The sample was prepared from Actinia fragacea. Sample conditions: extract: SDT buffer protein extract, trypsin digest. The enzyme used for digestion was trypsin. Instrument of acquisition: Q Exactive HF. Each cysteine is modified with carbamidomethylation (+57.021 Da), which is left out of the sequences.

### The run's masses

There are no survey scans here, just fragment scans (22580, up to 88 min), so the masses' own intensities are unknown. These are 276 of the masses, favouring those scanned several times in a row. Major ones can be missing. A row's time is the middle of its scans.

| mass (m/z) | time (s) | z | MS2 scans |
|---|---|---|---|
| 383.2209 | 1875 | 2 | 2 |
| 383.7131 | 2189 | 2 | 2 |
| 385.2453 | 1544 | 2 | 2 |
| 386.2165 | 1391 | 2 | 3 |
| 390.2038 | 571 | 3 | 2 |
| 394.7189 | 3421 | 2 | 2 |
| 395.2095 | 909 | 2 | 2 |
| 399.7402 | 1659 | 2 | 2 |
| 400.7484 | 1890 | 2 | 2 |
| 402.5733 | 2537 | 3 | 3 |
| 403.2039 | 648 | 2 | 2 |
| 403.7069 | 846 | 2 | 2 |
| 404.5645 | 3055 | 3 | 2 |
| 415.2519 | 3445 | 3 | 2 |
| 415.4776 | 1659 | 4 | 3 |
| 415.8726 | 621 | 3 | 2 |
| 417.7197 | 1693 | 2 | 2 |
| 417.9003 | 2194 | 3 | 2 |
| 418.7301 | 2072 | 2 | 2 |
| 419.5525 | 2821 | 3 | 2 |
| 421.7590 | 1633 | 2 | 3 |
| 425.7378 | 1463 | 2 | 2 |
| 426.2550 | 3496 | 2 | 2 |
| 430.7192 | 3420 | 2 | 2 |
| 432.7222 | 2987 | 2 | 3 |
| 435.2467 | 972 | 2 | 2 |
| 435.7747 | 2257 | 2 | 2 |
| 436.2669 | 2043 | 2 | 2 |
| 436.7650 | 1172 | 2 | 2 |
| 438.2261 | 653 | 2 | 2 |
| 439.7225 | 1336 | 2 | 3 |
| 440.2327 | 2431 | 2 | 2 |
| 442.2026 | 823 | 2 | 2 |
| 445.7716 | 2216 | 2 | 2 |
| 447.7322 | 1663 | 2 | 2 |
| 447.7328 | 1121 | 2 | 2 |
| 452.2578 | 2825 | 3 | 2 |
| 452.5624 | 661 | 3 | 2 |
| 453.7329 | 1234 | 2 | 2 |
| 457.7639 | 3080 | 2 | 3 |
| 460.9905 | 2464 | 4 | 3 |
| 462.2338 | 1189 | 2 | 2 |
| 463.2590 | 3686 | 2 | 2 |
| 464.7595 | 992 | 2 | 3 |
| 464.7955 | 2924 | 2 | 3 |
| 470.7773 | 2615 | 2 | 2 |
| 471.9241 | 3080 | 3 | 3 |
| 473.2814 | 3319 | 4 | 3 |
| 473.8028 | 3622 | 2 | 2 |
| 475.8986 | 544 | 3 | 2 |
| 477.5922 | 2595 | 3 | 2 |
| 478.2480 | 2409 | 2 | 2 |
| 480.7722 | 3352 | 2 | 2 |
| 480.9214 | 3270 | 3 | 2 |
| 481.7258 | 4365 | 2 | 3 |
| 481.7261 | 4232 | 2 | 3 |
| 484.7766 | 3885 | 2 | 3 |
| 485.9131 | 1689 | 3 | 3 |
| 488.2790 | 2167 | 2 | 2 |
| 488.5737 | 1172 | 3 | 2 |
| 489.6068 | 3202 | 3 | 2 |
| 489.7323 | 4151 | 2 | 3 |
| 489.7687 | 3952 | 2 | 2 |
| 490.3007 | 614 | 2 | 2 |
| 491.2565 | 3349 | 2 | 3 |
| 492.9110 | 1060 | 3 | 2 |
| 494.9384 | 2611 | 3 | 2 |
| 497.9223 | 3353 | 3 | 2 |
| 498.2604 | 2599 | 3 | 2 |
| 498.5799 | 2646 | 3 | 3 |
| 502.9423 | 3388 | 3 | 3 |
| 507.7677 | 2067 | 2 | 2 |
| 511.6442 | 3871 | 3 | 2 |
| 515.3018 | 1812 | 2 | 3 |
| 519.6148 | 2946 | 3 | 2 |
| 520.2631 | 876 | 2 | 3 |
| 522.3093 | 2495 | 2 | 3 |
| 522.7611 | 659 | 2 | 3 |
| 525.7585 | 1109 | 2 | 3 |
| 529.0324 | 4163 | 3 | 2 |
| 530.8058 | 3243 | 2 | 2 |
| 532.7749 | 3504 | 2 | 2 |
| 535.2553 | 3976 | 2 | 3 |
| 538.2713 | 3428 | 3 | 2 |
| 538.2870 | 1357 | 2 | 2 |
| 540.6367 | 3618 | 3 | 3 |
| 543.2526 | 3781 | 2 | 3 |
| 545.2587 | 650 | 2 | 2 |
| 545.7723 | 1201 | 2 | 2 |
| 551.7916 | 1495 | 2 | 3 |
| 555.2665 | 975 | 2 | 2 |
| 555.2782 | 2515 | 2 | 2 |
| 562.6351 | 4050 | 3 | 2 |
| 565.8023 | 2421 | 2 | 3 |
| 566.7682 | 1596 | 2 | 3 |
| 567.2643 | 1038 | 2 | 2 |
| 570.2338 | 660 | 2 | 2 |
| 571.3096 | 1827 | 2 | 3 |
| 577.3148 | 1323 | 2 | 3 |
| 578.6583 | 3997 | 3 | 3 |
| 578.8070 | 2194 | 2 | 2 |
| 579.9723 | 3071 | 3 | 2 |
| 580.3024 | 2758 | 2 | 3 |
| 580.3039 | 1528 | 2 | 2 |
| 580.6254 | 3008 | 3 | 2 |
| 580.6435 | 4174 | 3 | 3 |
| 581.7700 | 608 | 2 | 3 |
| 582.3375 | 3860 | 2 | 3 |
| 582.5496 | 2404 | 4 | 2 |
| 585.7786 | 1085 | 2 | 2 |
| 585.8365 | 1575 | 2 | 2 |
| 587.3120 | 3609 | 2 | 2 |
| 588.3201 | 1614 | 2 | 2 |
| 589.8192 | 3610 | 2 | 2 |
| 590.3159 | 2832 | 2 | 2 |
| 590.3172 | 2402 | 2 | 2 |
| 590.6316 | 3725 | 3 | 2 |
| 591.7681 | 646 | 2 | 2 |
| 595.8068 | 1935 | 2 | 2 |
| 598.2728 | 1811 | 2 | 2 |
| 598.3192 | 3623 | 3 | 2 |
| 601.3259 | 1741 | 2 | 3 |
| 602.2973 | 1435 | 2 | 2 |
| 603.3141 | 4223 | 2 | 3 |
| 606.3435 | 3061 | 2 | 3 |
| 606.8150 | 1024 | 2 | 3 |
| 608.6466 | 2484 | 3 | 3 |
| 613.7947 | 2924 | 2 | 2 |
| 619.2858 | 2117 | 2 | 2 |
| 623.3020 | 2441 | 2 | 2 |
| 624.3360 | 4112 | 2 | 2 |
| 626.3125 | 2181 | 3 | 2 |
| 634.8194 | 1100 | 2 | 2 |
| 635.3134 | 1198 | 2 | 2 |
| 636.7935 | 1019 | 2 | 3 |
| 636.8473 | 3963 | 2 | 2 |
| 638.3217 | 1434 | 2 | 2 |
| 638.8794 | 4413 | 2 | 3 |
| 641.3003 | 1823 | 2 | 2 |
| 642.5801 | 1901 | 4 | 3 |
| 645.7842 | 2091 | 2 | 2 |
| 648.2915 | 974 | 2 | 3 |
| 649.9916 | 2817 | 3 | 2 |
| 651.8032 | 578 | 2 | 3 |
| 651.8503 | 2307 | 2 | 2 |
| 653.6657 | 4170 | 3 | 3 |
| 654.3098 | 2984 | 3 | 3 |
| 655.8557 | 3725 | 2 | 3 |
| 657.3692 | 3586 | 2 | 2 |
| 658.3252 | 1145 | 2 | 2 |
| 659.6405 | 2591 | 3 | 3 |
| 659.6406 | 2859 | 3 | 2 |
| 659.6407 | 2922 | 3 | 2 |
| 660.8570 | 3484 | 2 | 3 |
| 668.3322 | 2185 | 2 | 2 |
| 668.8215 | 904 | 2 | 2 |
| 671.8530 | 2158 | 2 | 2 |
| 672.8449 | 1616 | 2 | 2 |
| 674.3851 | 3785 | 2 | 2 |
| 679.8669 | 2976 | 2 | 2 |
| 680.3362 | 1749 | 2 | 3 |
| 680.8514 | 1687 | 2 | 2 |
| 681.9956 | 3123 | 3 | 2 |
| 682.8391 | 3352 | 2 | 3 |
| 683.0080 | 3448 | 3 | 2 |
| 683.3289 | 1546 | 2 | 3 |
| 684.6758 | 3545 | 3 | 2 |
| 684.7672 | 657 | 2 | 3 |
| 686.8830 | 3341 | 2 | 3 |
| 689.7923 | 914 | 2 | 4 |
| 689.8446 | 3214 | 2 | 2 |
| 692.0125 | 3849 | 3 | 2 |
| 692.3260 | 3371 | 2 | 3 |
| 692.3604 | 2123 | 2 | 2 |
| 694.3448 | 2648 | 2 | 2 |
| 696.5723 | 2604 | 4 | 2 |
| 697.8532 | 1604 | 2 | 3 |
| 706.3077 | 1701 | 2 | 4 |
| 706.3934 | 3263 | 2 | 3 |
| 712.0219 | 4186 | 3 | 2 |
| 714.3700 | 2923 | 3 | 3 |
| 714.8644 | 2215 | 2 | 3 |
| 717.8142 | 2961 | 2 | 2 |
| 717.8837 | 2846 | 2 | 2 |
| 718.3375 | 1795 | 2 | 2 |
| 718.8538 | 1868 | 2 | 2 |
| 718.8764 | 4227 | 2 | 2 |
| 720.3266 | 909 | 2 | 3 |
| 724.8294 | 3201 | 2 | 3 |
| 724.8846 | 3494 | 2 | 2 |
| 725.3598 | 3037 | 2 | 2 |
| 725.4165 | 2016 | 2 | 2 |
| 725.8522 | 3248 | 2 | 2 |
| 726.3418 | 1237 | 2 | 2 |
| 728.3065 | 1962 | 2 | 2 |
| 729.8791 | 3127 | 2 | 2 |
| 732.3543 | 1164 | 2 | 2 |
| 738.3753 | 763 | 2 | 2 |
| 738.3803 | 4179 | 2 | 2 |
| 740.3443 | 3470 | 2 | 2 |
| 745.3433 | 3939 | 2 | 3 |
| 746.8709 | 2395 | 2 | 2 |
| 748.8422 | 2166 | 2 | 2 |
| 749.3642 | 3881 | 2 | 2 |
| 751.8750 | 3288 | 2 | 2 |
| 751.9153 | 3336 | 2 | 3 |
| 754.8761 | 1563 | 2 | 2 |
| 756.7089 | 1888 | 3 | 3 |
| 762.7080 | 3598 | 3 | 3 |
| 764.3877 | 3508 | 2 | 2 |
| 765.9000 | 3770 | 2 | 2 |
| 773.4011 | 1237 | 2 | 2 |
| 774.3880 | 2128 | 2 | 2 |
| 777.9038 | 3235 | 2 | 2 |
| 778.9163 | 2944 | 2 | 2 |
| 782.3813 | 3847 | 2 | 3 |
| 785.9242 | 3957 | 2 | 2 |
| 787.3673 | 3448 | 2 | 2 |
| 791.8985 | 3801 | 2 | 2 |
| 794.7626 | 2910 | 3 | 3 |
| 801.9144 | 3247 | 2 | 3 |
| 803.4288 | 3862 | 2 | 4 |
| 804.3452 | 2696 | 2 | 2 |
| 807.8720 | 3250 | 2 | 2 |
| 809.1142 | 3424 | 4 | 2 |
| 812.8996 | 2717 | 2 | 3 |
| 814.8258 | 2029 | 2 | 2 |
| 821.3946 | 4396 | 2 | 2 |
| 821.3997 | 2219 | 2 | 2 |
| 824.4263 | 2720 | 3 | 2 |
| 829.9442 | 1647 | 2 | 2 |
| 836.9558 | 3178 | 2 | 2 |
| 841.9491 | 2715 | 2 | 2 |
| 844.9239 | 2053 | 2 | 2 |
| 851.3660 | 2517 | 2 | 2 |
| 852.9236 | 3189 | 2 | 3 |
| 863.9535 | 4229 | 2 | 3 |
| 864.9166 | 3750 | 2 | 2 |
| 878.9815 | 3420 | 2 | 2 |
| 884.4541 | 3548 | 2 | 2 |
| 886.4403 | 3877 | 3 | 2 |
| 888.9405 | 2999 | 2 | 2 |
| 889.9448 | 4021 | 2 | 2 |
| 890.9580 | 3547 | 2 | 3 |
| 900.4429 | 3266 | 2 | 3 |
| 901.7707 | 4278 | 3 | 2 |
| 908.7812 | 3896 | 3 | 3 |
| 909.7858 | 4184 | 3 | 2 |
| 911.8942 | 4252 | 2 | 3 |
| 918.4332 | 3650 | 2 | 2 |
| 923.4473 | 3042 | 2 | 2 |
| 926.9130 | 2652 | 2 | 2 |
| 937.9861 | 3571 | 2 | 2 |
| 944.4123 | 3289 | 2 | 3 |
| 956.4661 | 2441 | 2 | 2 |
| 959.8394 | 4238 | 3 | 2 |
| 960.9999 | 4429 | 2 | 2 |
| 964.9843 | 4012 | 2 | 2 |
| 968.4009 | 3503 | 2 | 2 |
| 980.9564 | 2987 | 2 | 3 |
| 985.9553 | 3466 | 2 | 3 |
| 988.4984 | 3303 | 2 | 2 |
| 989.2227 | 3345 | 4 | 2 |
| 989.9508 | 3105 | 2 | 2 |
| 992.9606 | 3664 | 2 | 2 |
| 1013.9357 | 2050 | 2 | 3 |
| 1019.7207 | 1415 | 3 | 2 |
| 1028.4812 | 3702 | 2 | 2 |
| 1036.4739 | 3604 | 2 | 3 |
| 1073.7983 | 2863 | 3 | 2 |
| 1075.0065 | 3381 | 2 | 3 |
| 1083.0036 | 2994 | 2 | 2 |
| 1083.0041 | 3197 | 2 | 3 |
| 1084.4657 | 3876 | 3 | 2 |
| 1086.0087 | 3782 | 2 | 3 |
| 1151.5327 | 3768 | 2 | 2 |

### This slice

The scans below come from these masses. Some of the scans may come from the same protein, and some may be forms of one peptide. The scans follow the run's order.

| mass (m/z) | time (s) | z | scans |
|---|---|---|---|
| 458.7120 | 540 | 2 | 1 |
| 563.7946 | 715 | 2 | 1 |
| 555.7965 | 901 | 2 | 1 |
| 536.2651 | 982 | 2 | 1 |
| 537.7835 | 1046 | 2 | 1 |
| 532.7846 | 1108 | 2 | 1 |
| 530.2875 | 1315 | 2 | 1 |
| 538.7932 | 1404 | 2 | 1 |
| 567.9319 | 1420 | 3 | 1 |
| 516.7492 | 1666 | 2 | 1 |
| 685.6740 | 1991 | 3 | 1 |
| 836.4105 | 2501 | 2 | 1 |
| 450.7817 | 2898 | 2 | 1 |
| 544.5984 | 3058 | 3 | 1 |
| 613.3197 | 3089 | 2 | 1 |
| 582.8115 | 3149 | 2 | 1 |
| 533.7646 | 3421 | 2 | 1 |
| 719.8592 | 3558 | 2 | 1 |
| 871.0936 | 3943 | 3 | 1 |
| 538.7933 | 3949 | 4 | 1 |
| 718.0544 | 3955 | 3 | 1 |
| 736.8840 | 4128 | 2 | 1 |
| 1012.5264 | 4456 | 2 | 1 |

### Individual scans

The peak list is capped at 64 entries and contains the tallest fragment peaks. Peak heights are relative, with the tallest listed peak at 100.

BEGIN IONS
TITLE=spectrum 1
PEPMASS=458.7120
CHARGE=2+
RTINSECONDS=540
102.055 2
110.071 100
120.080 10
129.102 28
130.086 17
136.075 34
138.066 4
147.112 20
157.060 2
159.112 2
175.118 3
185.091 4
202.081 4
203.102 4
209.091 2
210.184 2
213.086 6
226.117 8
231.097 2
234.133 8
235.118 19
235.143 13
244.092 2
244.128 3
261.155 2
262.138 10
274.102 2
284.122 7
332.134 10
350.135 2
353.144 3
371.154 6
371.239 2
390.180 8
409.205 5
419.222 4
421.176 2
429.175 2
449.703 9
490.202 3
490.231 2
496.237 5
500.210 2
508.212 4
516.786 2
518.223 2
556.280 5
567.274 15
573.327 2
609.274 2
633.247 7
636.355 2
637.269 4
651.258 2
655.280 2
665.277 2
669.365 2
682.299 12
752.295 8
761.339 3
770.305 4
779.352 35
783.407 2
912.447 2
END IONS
Peptide candidates:
- HPDASFDK [firm]
Annotated peaks: 110.071 (Imm-H), 779.352 (y7), 129.102 (y1-H2O), 147.112 (y1), 235.118 (b2), 130.086 (y1-NH3), 567.274 (y5), 682.299 (y6), 332.134 (b3-H2O), 120.080 (Imm-F), 262.138 (y2), 449.703 (precursor-H2O^2), 752.295 (b7-H2O), 390.180 (y7^2), 633.247 (int(PDASFD)), 284.122 (int(PDA)), 213.086 (int(PD)), 371.154 (int(PDAS)), 496.237 (y4), 409.205 (y3), 508.212 (b5), 637.269 (b6-H2O), 770.305 (b7), 185.091 (int(PD-CO)), 244.128 (y2-H2O), 490.202 (b5-H2O), 761.339 (y7-H2O), 518.223 (int(PDASF)), 421.176 (b4), 665.277 (y6-NH3), 655.280 (b6), 274.102 (int(DAS)), 350.135 (int(SFD))

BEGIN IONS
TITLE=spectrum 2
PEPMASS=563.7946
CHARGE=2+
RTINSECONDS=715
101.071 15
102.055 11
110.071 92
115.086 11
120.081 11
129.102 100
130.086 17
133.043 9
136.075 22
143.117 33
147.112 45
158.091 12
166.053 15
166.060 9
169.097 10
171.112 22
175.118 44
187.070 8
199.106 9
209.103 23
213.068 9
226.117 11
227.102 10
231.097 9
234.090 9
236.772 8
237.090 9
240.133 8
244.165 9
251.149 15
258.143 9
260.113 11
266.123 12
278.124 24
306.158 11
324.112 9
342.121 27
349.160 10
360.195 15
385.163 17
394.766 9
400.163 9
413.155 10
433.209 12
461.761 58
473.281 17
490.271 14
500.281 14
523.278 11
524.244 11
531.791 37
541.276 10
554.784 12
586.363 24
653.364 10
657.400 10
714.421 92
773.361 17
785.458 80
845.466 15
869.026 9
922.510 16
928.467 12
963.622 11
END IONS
Peptide candidates:
- M(ox)GHAGAIIAGGR [firm]
Annotated peaks: 110.071 (Imm-H), 714.421 (y8), 785.458 (y9), 461.761 (y10^2), 175.118 (y1), 531.791 (precursor-CH4SO^2), 342.121 (b3), 586.363 (y6), 278.124 (b3-CH4SO), 209.103 (int(HA)), 473.281 (y5), 385.163 (a4), 922.510 (y10), 360.195 (y4), 490.271 (y11^2), 554.784 (precursor-H2O^2), 158.091 (y1-NH3), 266.123 (int(GHA)), 349.160 (b4-CH4SO), 657.400 (y7), 413.155 (b4), 324.112 (b3-H2O)

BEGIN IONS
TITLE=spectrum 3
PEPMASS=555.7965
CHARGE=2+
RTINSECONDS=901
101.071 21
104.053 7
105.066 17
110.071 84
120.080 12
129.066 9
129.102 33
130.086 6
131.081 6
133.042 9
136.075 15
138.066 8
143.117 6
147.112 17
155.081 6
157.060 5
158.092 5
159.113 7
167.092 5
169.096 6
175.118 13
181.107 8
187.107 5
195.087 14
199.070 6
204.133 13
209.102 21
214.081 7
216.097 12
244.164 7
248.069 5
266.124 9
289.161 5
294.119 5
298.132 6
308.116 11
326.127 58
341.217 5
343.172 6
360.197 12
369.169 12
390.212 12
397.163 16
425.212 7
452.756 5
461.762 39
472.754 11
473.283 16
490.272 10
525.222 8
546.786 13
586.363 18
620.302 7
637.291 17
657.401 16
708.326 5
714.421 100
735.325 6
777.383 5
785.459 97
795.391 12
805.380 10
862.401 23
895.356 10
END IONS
Compared with scan 2, the neutral mass is about 16.00 Da lighter. Shared peaks include that scan's y4, y5, y6, y7, y8, y9, y10^2 and y11^2. Moved by the same mass: scan 2's b3 to 326.127, b4 to 397.163.
Peptide candidates:
- MGHAGAIIAGGR [firm]
Annotated peaks: 714.421 (y8), 785.459 (y9), 110.071 (Imm-H), 326.127 (b3), 461.762 (y10^2), 209.102 (int(HA)), 101.071 (int(AG-CO)), 586.363 (y6), 657.401 (y7), 397.163 (b4), 473.283 (y5), 195.087 (int(GH)), 546.786 (precursor-H2O^2), 175.118 (y1), 360.197 (y4), 369.169 (a4), 308.116 (b3-H2O), 490.272 (y11^2), 129.066 (int(AG)), 266.124 (int(GHA)), 525.222 (b6), 181.107 (int(HA-CO)), 104.053 (Imm-M), 298.132 (a3), 343.172 (y4-NH3), 289.161 (y3), 158.092 (y1-NH3), 167.092 (int(GH-CO))

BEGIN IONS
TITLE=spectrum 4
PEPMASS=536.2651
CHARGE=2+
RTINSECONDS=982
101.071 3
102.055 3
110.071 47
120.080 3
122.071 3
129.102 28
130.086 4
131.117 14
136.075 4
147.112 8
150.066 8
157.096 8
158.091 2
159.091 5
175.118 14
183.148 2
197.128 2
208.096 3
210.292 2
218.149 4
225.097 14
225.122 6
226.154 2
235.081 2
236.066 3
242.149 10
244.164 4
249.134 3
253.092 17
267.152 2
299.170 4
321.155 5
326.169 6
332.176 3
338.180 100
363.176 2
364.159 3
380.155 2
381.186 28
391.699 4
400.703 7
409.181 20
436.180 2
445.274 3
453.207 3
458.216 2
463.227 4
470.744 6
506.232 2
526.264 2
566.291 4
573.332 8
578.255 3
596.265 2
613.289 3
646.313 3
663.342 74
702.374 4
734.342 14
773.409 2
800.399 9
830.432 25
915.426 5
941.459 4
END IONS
Peptide candidates:
- GVDHPIDYR [firm]
Annotated peaks: 338.180 (y2), 663.342 (y5), 110.071 (Imm-H), 129.102 (a2), 381.186 (a4), 409.181 (b4), 253.092 (int(DH)), 175.118 (y1), 225.097 (int(DH-CO)), 734.342 (b7), 800.399 (y6), 157.096 (b2), 400.703 (y6^2), 326.169 (int(PID)), 915.426 (y7), 321.155 (y2-NH3), 136.075 (Imm-Y), 463.227 (int(DHPI)), 391.699 (y6-H2O^2), 566.291 (y4), 453.207 (y3), 646.313 (y5-NH3), 332.176 (y5^2), 158.091 (y1-NH3), 436.180 (y3-NH3), 458.216 (y7^2), 506.232 (b5)

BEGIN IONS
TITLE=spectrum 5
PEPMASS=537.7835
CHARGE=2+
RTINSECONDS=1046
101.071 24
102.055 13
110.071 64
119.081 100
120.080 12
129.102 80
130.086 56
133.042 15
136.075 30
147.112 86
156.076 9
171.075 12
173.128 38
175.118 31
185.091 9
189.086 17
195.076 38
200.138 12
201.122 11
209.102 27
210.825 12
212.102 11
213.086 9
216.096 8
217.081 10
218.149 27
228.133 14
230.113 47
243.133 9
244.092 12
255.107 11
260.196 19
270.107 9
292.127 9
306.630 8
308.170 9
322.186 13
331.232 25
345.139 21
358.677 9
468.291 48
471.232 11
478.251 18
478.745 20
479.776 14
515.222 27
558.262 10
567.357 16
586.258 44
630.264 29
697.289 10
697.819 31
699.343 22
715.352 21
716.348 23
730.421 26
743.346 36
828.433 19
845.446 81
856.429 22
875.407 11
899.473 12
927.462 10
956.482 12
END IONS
Peptide candidates:
- TQDYVHAIK [firm]
Annotated peaks: 147.112 (y1), 845.446 (y7), 129.102 (y1-H2O), 110.071 (Imm-H), 130.086 (y1-NH3), 468.291 (y4), 230.113 (b2), 136.075 (Imm-Y), 515.222 (int(DYVH)), 730.421 (y6), 331.232 (y3), 101.071 (Imm-Q), 345.139 (b3), 478.745 (y8-NH3^2), 260.196 (y2), 478.251 (y8-H2O^2), 567.357 (y5), 322.186 (int(HAI)), 956.482 (y8-NH3), 471.232 (int(YVHA)), 212.102 (b2-H2O), 213.086 (b2-NH3), 308.170 (int(VHA))

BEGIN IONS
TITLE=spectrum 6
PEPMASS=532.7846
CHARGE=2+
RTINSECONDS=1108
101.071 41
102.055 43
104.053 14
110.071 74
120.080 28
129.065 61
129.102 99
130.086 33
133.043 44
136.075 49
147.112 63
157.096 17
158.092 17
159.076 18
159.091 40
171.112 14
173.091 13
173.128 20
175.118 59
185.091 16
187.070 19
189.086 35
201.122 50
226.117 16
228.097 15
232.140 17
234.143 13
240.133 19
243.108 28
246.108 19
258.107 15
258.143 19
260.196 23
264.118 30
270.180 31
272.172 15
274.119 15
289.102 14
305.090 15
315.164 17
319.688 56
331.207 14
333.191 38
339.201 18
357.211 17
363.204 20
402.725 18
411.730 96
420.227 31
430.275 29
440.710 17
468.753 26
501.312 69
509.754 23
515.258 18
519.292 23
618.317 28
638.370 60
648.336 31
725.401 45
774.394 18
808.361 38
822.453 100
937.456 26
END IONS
Peptide candidates:
- GANPSHAVVGR [firm]
Annotated peaks: 822.453 (y8), 129.102 (int(VG-CO)), 411.730 (y8^2), 110.071 (Imm-H), 501.312 (y5), 129.065 (b2), 638.370 (y6), 175.118 (y1), 319.688 (y6^2), 725.401 (y7), 101.071 (a2), 270.180 (int(AVV)), 430.275 (y4), 243.108 (b3), 468.753 (y9^2), 363.204 (y7^2), 402.725 (y8-H2O^2), 157.096 (int(VG)), 158.092 (y1-NH3), 232.140 (y2), 185.091 (int(PS)), 331.207 (y3), 171.112 (int(AV))

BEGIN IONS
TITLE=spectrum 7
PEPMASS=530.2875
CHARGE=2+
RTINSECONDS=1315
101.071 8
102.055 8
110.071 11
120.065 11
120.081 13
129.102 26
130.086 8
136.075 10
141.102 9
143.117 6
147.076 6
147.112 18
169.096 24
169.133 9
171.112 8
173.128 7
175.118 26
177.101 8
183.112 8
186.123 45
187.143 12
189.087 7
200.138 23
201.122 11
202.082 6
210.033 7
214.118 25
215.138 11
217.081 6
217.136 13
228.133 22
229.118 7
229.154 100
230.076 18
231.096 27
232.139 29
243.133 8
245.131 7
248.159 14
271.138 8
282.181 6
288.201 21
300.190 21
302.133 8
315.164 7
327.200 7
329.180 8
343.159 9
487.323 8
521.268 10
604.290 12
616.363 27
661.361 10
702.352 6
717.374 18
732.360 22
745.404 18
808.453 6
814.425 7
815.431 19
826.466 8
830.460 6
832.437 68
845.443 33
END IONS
Peptide candidates:
- GGISESPALTK [firm]
Annotated peaks: 832.437 (y8), 616.363 (y6), 129.102 (y1-H2O), 200.138 (a3), 228.133 (b3), 147.112 (y1), 745.404 (y7), 248.159 (y2), 102.055 (Imm-E), 130.086 (y1-NH3), 814.425 (y8-H2O), 315.164 (b4), 282.181 (int(PAL))

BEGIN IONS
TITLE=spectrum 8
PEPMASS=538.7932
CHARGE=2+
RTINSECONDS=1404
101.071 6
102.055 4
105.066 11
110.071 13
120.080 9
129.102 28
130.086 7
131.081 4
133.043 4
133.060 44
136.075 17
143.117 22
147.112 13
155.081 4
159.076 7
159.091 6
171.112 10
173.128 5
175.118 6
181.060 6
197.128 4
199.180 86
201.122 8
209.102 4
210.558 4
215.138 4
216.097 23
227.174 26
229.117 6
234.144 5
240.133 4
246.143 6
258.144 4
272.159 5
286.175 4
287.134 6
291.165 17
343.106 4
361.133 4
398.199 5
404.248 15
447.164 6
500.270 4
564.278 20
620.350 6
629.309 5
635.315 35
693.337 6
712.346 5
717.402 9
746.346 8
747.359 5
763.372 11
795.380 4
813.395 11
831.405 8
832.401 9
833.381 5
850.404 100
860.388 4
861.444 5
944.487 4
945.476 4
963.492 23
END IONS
Peptide candidates:
- ILSQACLGSK [firm]
Annotated peaks: 850.404 (y8), 199.180 (a2), 635.315 (y6), 129.102 (y1-H2O), 227.174 (b2), 216.097 (int(SQ)), 963.492 (y9), 143.117 (int(LG-CO)), 564.278 (y5), 291.165 (y3), 404.248 (y4), 147.112 (y1), 763.372 (y7), 171.112 (int(LG)), 832.401 (y8-H2O), 201.122 (int(LS)), 746.346 (y7-NH3), 130.086 (y1-NH3), 287.134 (int(SQA)), 447.164 (int(SQAC)), 101.071 (Imm-Q), 234.144 (y2), 173.128 (int(LS-CO)), 833.381 (y8-NH3), 240.133 (int(LGS-H2O)), 945.476 (y9-H2O), 133.043 (Imm-C(cam)), 258.144 (int(LGS))

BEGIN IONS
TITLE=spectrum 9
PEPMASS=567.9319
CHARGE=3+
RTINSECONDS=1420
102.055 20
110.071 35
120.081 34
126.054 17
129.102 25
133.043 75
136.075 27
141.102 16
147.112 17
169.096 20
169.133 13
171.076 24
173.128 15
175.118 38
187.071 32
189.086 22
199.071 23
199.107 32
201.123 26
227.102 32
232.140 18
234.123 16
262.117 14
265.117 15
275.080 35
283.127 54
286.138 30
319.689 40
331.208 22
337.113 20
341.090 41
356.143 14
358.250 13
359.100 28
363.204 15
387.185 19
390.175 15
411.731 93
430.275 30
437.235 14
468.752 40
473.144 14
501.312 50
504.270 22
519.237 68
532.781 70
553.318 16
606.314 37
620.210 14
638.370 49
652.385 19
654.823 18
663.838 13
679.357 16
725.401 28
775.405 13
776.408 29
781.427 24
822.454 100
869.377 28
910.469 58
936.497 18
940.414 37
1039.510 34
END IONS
Relative to scan 6, the neutral mass is about 637.22 Da heavier. Recurring here: that scan's y5, y6, y6^2, y7, y7^2, y8, y8^2 and y9^2.
Peptide candidates:
- ESCNFGANPSHAVVGR [firm]
Annotated peaks: 822.454 (y8), 411.731 (y8^2), 133.043 (Imm-C(cam)), 532.781 (y11^2), 501.312 (y5), 638.370 (y6), 468.752 (y9^2), 319.689 (y6^2), 175.118 (y1), 606.314 (y12^2), 275.080 (int(CN)), 110.071 (Imm-H), 120.081 (Imm-F), 430.275 (y4), 359.100 (b3-H2O), 725.401 (y7), 199.071 (b2-H2O), 331.208 (y3), 504.270 (y10^2), 189.086 (a2), 102.055 (a1), 232.140 (y2), 936.497 (y9), 654.823 (y13-NH3^2), 234.123 (int(NF-CO)), 390.175 (int(NFGA)), 363.204 (y7^2), 262.117 (int(NF)), 620.210 (b5-H2O), 473.144 (b4-H2O)

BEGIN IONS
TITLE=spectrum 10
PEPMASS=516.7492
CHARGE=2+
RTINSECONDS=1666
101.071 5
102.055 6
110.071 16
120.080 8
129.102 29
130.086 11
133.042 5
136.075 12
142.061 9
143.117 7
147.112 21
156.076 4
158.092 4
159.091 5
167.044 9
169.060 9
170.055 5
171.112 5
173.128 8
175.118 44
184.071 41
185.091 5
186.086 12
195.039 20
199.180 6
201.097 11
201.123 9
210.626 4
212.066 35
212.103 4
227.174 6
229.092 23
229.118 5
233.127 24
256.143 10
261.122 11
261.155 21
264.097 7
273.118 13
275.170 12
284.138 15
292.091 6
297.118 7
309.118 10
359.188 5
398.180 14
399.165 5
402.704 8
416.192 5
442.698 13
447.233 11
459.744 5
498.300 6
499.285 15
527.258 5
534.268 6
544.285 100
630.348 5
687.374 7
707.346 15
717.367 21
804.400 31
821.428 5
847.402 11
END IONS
Peptide candidates:
- NNPYPWNK [firm]
Annotated peaks: 544.285 (y4), 212.066 (b2-NH3), 804.400 (y6), 129.102 (y1-H2O), 229.092 (b2), 261.155 (y2), 147.112 (y1), 707.346 (y5), 398.180 (int(PWN)), 136.075 (Imm-Y), 201.097 (a2), 447.233 (y3), 130.086 (y1-NH3), 309.118 (b3-NH3), 402.704 (y6^2), 527.258 (y4-NH3), 159.091 (Imm-W)

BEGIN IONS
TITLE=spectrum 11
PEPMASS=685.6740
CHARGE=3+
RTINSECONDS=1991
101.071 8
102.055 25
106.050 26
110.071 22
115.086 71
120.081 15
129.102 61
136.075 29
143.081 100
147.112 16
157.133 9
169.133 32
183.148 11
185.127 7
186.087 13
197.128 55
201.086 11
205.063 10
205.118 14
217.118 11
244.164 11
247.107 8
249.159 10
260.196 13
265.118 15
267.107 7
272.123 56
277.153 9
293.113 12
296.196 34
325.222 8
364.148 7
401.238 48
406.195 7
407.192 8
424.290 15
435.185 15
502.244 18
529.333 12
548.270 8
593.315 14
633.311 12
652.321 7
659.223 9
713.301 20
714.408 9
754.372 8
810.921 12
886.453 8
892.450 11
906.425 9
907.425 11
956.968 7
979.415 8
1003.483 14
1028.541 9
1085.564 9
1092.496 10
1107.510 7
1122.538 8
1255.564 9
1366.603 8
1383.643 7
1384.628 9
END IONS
Peptide candidates:
- AAEYLLEHNQGDNAKPVVS [firm]
Annotated peaks: 143.081 (b2), 115.086 (a2), 272.123 (b3), 197.128 (int(PV)), 401.238 (y4), 296.196 (int(PVV)), 169.133 (int(PV-CO)), 136.075 (Imm-Y), 106.050 (y1), 102.055 (Imm-E), 110.071 (Imm-H), 424.290 (int(KPVV)), 435.185 (b4), 265.118 (int(EY-CO)), 205.118 (y2), 186.087 (int(QG)), 293.113 (int(EY)), 529.333 (y5), 810.921 (y15^2), 633.311 (y12^2), 892.450 (y16^2), 201.086 (int(AE)), 249.159 (int(YL-CO)), 714.408 (y7), 277.153 (int(YL)), 101.071 (Imm-Q), 754.372 (y14^2), 407.192 (a4), 886.453 (y9), 548.270 (b5), 325.222 (int(KPV)), 956.968 (y17^2), 364.148 (int(AEY)), 267.107 (int(EH)), 406.195 (int(EYL))

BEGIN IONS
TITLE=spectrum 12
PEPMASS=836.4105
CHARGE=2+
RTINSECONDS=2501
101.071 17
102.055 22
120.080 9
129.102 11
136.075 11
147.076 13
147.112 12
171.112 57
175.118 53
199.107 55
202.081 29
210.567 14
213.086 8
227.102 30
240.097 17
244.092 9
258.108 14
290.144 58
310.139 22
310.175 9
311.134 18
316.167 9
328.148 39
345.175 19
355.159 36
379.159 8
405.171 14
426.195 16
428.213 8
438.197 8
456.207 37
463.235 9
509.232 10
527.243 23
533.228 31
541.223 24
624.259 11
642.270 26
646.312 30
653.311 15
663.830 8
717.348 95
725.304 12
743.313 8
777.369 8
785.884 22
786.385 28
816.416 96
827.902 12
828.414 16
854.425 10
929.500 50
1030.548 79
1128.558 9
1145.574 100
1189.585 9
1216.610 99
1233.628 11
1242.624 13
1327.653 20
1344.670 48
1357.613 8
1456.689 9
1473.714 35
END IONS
Peptide candidates:
- TPEQADTIVALQDDR [firm]
Annotated peaks: 1145.574 (y10), 1216.610 (y11), 816.416 (y7), 717.348 (y6), 1030.548 (y9), 290.144 (y2), 171.112 (a2), 199.107 (b2), 175.118 (y1), 929.500 (y8), 1344.670 (y12), 328.148 (b3), 456.207 (b4), 355.159 (int(PEQ)), 1473.714 (y13), 533.228 (y4), 646.312 (y5), 227.102 (int(PE)), 786.385 (y14^2 13C), 642.270 (b6), 541.223 (int(PEQAD)), 527.243 (b5), 102.055 (Imm-E), 310.139 (b3-H2O), 785.884 (y14^2), 1327.653 (y12-NH3), 101.071 (Imm-Q), 240.097 (int(EQ-H2O)), 426.195 (int(PEQA)), 405.171 (y3), 258.108 (int(EQ)), 827.902 (precursor-NH3^2), 725.304 (b7-H2O), 624.259 (b6-H2O), 509.232 (b5-H2O), 244.092 (int(QD)), 1456.689 (y13-NH3), 428.213 (a4), 743.313 (b7), 438.197 (b4-H2O), 663.830 (y12-H2O^2), 777.369 (y14-NH3^2)

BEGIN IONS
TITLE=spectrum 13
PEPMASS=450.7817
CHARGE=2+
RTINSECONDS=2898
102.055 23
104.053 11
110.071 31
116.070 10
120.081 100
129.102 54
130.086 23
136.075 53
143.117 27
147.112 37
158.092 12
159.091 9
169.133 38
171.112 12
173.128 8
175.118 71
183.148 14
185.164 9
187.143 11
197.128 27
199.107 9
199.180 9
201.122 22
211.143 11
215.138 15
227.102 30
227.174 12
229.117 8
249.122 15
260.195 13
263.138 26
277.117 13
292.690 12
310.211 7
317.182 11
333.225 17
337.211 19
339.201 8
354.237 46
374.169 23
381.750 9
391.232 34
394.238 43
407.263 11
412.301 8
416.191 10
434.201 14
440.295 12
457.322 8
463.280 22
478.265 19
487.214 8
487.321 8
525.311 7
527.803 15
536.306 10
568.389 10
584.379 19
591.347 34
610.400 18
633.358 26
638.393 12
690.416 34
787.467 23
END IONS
Peptide candidates:
- LPVISPFK [firm]
Annotated peaks: 120.081 (Imm-F), 129.102 (y1-H2O), 394.238 (y7^2), 147.112 (y1), 591.347 (y5), 391.232 (y3), 690.416 (y6), 787.467 (y7), 130.086 (y1-NH3), 478.265 (y4), 183.148 (a2), 211.143 (b2), 310.211 (b3)

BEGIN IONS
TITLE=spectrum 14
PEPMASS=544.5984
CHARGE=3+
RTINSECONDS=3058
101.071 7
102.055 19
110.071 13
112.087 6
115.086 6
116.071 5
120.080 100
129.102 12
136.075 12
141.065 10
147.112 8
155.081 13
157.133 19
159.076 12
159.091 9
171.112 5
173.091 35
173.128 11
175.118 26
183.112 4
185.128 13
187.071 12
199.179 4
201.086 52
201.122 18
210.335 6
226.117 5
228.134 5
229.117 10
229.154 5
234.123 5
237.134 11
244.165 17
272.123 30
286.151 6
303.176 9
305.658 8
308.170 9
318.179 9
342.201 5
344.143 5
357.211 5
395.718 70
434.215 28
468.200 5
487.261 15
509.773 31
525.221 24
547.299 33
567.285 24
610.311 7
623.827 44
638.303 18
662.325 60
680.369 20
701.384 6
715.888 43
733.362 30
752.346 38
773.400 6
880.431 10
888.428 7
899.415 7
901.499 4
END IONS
Peptide candidates:
- VHACGLNFADLMQR [firm]
Annotated peaks: 120.080 (Imm-F), 662.325 (y5), 752.346 (b7), 547.299 (y4), 733.362 (y6), 434.215 (y3), 175.118 (y1), 525.221 (b5), 638.303 (b6), 110.071 (Imm-H), 237.134 (b2), 880.431 (y7), 308.170 (b3), 303.176 (y2), 899.415 (b8), 610.311 (a6), 101.071 (Imm-Q), 286.151 (y2-NH3), 112.087 (Imm-R-NH3), 468.200 (b4)

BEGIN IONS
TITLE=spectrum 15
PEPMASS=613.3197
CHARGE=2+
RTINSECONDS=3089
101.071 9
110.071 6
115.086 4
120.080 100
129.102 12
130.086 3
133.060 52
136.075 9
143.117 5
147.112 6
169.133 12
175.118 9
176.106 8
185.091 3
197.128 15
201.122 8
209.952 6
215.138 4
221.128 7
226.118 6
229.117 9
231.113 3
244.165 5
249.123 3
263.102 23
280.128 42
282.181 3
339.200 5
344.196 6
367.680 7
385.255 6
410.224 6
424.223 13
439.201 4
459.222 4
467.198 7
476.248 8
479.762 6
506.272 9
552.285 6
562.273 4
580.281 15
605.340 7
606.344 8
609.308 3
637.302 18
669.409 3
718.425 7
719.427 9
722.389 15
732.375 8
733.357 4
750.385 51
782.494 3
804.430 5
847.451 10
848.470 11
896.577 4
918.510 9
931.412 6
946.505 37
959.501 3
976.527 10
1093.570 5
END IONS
Peptide candidates:
- GGNTHLGLPVFN [firm]
Annotated peaks: 120.080 (Imm-F), 133.060 (y1), 750.385 (b8), 280.128 (y2), 946.505 (b10), 263.102 (y2-NH3), 637.302 (b7), 580.281 (b6), 197.128 (int(PV)), 722.389 (a8), 424.223 (b9^2), 169.133 (int(PV-CO)), 918.510 (a10), 476.248 (y4), 732.375 (b8-H2O), 467.198 (b5), 110.071 (Imm-H), 344.196 (int(PVF)), 552.285 (a6), 1093.570 (b11), 439.201 (a5), 733.357 (b8-NH3), 562.273 (b6-H2O), 459.222 (y4-NH3), 609.308 (a7)

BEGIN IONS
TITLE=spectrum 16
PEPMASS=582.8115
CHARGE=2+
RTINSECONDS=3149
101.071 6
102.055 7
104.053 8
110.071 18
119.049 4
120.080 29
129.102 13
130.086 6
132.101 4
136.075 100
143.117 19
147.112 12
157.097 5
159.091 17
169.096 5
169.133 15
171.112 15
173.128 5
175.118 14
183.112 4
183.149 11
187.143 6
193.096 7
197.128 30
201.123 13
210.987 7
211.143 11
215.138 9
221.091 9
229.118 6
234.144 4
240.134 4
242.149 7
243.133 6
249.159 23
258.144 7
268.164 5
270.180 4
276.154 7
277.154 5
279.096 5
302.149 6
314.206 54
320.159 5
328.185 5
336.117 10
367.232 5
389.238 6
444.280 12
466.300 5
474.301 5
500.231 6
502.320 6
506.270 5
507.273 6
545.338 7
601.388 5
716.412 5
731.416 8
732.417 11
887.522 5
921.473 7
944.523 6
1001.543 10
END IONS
Peptide candidates:
- YGDLDVLIEK [firm]
Annotated peaks: 136.075 (Imm-Y), 129.102 (y1-H2O), 147.112 (y1), 1001.543 (y9), 336.117 (b3), 221.091 (b2), 193.096 (a2), 102.055 (Imm-E), 258.144 (y2-H2O), 276.154 (y2), 389.238 (y3), 130.086 (y1-NH3), 944.523 (y8), 502.320 (y4), 328.185 (int(LDV)), 716.412 (y6), 601.388 (y5)

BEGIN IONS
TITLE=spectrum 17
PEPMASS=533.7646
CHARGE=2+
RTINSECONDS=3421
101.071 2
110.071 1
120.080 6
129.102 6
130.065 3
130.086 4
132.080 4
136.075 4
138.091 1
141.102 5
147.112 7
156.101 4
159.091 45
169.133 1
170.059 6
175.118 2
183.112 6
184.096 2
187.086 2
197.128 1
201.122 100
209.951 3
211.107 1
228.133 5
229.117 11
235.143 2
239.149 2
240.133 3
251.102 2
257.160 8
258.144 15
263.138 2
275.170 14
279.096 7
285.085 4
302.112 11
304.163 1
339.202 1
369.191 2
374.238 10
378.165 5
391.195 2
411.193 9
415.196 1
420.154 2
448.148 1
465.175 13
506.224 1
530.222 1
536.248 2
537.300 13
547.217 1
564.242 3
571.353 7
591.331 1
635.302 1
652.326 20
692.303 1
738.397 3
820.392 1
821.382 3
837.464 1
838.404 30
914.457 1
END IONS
Peptide candidates:
- DLWDYVQK [firm]
Annotated peaks: 201.122 (a2), 159.091 (Imm-W), 838.404 (y6), 652.326 (y5), 258.144 (y2-NH3), 275.170 (y2), 465.175 (int(WDY)), 537.300 (y4), 229.117 (b2), 302.112 (int(WD)), 374.238 (y3), 411.193 (y6-NH3^2), 257.160 (y2-H2O), 147.112 (y1), 279.096 (int(DY)), 129.102 (y1-H2O), 378.165 (int(DYV)), 228.133 (int(VQ)), 136.075 (Imm-Y), 130.086 (y1-NH3), 564.242 (int(WDYV)), 821.382 (y6-NH3), 235.143 (int(YV-CO)), 101.071 (Imm-Q), 251.102 (int(DY-CO)), 263.138 (int(YV)), 391.195 (int(YVQ)), 635.302 (y5-NH3), 820.392 (y6-H2O), 211.107 (b2-H2O), 530.222 (b4), 415.196 (b3), 506.224 (int(DYVQ))

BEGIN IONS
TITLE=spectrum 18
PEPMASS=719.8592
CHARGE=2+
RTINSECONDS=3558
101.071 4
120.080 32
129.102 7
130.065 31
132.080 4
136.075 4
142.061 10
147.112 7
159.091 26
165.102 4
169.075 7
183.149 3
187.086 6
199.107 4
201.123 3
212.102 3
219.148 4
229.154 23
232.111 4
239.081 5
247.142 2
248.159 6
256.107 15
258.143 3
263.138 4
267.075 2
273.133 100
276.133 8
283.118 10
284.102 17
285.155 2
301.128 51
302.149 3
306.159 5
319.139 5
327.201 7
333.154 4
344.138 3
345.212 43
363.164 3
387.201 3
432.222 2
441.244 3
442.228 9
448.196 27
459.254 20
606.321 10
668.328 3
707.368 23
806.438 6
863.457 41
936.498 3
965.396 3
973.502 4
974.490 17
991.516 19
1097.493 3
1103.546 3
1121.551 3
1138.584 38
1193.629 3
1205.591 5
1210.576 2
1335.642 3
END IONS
Peptide candidates:
- NWFQGVTFNPTK [firm]
Annotated peaks: 273.133 (a2), 301.128 (b2), 345.212 (y3), 863.457 (y8), 1138.584 (y10), 120.080 (Imm-F), 448.196 (b3), 159.091 (Imm-W), 707.368 (y6), 459.254 (y4), 991.516 (y9), 284.102 (b2-NH3), 974.490 (y9-NH3), 606.321 (y5), 283.118 (b2-H2O), 442.228 (y4-NH3), 276.133 (int(FQ)), 129.102 (y1-H2O), 147.112 (y1), 327.201 (y3-H2O), 248.159 (y2), 806.438 (y7), 333.154 (int(FQG)), 199.107 (int(PT)), 101.071 (Imm-Q), 973.502 (y9-H2O), 258.143 (int(GVT)), 1121.551 (y10-NH3), 363.164 (int(TFN)), 441.244 (y4-H2O), 201.123 (int(VT)), 212.102 (int(NP)), 432.222 (int(FQGV)), 285.155 (int(QGV))

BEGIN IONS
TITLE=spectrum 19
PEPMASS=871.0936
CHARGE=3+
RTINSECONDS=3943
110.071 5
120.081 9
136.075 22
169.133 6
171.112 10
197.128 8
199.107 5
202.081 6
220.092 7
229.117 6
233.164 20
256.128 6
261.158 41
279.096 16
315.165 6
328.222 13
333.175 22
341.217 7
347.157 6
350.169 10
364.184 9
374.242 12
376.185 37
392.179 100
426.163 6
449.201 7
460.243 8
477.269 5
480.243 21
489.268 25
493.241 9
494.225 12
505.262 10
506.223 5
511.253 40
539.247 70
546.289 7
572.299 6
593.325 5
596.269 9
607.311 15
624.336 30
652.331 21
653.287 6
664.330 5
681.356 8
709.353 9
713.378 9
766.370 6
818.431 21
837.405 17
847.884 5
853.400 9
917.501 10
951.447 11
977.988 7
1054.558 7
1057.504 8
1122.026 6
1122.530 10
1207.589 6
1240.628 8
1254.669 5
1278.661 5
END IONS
Peptide candidates:
- TPGLECSGVVEEIGEHVTGIEVGSR [good]
Annotated peaks: 480.243 (b5-H2O), 818.431 (y8), 837.405 (y24^3), 917.501 (y9), 1122.530 (y21^2 13C), 171.112 (a2), 1240.628 (y12), 1057.504 (y20^2), 1054.558 (y10), 256.128 (b3), 1122.026 (y21^2), 199.107 (b2), 847.884 (b16^2), 110.071 (Imm-H)

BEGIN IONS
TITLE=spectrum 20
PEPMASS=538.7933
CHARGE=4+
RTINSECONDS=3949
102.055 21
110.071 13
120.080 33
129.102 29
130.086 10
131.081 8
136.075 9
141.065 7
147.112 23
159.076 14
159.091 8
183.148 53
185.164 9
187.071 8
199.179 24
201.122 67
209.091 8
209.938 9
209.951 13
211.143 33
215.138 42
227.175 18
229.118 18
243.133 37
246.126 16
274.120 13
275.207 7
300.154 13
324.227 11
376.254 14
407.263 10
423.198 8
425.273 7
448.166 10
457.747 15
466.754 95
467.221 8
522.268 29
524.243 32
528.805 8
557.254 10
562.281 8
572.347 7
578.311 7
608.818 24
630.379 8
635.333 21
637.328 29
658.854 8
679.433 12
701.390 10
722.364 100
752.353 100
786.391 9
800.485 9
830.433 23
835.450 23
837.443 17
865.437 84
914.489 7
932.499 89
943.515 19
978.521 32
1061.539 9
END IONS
Peptide candidates: none found

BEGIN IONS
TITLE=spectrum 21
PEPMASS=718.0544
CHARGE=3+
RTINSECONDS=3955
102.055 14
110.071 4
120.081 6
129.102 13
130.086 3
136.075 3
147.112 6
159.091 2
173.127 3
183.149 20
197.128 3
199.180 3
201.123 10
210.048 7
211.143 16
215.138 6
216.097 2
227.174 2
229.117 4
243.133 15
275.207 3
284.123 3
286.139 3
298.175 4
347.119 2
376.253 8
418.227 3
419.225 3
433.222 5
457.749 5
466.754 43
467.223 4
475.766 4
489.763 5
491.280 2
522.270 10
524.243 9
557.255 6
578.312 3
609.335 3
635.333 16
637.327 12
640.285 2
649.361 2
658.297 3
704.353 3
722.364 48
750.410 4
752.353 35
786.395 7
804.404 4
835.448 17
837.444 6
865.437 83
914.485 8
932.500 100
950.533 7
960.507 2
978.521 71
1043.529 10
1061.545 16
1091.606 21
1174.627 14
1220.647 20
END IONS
Peptide candidates: no peptide assigned

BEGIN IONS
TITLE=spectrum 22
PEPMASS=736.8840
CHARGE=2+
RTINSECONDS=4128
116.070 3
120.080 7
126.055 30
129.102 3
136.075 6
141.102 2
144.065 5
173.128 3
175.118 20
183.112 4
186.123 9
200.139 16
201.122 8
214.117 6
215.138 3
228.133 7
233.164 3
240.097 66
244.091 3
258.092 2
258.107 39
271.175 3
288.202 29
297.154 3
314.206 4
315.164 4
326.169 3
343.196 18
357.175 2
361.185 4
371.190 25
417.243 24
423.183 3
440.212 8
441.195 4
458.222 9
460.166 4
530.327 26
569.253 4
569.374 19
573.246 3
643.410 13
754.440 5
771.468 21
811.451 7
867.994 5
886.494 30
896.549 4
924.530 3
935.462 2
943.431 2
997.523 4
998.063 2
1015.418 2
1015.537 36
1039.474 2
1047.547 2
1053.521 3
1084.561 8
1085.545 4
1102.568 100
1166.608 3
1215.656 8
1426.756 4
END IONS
Peptide candidates:
- (ac)-TNLSEDQILELR [firm]
Annotated peaks: 1102.568 (y9), 240.097 (b2-H2O), 258.107 (b2), 1015.537 (y8), 886.494 (y7), 288.202 (y2), 530.327 (y4), 371.190 (b3), 417.243 (y3), 771.468 (y6), 175.118 (y1), 343.196 (a3), 200.139 (int(NL-CO)), 643.410 (y5), 458.222 (b4), 1084.561 (y9-H2O), 1215.656 (y10), 201.122 (int(LS)), 440.212 (b4-H2O), 228.133 (int(NL)), 144.065 (b1), 754.440 (y6-NH3), 569.253 (b5-H2O), 1085.545 (y9-NH3), 315.164 (int(NLS)), 460.166 (int(SEDQ)), 997.523 (y8-H2O), 441.195 (b4-NH3), 183.112 (int(LS-H2O)), 173.128 (int(LS-CO)), 271.175 (y2-NH3), 297.154 (int(NLS-H2O)), 244.091 (int(DQ)), 116.070 (a1), 943.431 (b8), 357.175 (int(DQI))

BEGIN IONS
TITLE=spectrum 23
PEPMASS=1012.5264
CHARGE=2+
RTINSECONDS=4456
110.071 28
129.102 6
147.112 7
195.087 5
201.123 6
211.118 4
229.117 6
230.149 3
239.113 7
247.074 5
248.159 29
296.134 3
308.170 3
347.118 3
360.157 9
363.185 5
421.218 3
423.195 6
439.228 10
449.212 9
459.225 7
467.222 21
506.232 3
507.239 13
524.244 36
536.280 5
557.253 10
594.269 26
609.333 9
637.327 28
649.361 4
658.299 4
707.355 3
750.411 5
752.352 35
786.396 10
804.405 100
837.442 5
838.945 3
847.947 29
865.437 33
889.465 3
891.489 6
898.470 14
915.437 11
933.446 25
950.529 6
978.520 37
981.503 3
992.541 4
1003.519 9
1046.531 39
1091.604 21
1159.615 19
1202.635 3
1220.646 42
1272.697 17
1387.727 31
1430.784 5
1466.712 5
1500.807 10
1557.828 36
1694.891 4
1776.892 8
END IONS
Peptide candidates: unknown

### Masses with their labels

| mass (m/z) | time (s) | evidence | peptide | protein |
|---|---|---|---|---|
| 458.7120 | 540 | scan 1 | HPDASFDK | Cytochrome c oxidase subunit NDUFA4-like (A0A6P8I9G1) |
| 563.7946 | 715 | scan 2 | M(ox)GHAGAIIAGGR | Succinate--CoA ligase [ADP/GDP-forming] subunit alpha, mitochondrial (A0A6P8J9G9) |
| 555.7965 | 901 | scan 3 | MGHAGAIIAGGR | Succinate--CoA ligase [ADP/GDP-forming] subunit alpha, mitochondrial (A0A6P8J9G9) |
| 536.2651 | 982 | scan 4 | GVDHPIDYR | Synaptic vesicle membrane protein VAT-1 homolog (A0A6P8I1L8) |
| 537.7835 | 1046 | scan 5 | TQDYVHAIK | Synaptic vesicle membrane protein VAT-1 homolog (A0A6P8I1L8) |
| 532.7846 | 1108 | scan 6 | GANPSHAVVGR | Melanotransferrin-like (A0A6P8HPN3) |
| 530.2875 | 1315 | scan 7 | GGISESPALTK | Uncharacterized protein LOC116294560 (A0A6P8HR39) |
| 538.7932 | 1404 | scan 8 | ILSQACLGSK | Nucleoplasmin-like protein ANO39 isoform X1 (A0A6P8HKJ5) |
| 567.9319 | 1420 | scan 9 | ESCNFGANPSHAVVGR | Melanotransferrin-like (A0A6P8HPN3) |
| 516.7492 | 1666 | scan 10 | NNPYPWNK | Cytochrome c oxidase subunit NDUFA4-like (A0A6P8I9G1) |
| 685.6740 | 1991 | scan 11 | AAEYLLEHNQGDNAKPVVS | Succinate--CoA ligase [ADP/GDP-forming] subunit alpha, mitochondrial (A0A6P8J9G9) |
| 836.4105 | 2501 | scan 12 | TPEQADTIVALQDDR | Myosin light chain 3, skeletal muscle isoform-like (A0A6P8IYH4) |
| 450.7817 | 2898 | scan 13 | LPVISPFK | Uncharacterized protein LOC116305325 (A0A6P8IVQ3) |
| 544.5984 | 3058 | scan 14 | VHACGLNFADLMQR | Synaptic vesicle membrane protein VAT-1 homolog (A0A6P8I1L8) |
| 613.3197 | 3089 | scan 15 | GGNTHLGLPVFN | Succinate--CoA ligase [ADP/GDP-forming] subunit alpha, mitochondrial (A0A6P8J9G9) |
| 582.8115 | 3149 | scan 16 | YGDLDVLIEK | Uncharacterized protein LOC116294560 (A0A6P8HR39) |
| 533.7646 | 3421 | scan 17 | DLWDYVQK | Nucleoplasmin-like protein ANO39 isoform X1 (A0A6P8HKJ5) |
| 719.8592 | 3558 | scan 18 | NWFQGVTFNPTK | Synaptic vesicle membrane protein VAT-1 homolog (A0A6P8I1L8) |
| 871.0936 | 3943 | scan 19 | TPGLECSGVVEEIGEHVTGIEVGSR | Synaptic vesicle membrane protein VAT-1 homolog (A0A6P8I1L8) |
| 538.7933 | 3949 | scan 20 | unassigned | - |
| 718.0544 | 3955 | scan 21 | unassigned | - |
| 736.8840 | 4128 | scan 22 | (ac)-TNLSEDQILELR | Myosin light chain 3, skeletal muscle isoform-like (A0A6P8IYH4) |
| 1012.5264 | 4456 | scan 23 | unassigned | - |

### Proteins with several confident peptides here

- Scans 1 and 10: 2 peptides of Cytochrome c oxidase subunit NDUFA4-like (LOC116300047, A0A6P8I9G1, Actinia tenebrosa). These scans cover residues 37-44 and 46-53 of its 81 residues.
- Scans 2, 3, 11 and 15: 3 peptides of Succinate--CoA ligase [ADP/GDP-forming] subunit alpha, mitochondrial (LOC116307395, A0A6P8J9G9, Actinia tenebrosa). These scans cover residues 75-86, 250-268 and 281-292 of its 332 residues.
- Scans 4, 5, 14, 18 and 19: 5 peptides of Synaptic vesicle membrane protein VAT-1 homolog (LOC116295166, A0A6P8I1L8, Actinia tenebrosa). These scans cover residues 73-86, 99-123, 223-240 and 292-303 of its 422 residues.
- Scans 6 and 9: 2 peptides of Melanotransferrin-like (LOC116294813, A0A6P8HPN3, Actinia tenebrosa). These scans cover residues 51-66 of its 174 residues.
- Scans 7 and 16: 2 peptides of Uncharacterized protein LOC116294560 (LOC116294560, A0A6P8HR39, Actinia tenebrosa). These scans cover residues 86-96 and 106-115 of its 475 residues.
- Scans 8 and 17: 2 peptides of Nucleoplasmin-like protein ANO39 isoform X1 (LOC116292269, A0A6P8HKJ5, Actinia tenebrosa). These scans cover residues 40-49 and 357-364 of its 367 residues.
- Scans 12 and 22: 2 peptides of Myosin light chain 3, skeletal muscle isoform-like (LOC116306322, A0A6P8IYH4, Actinia tenebrosa). These scans cover residues 2-13 and 115-129 of its 144 residues.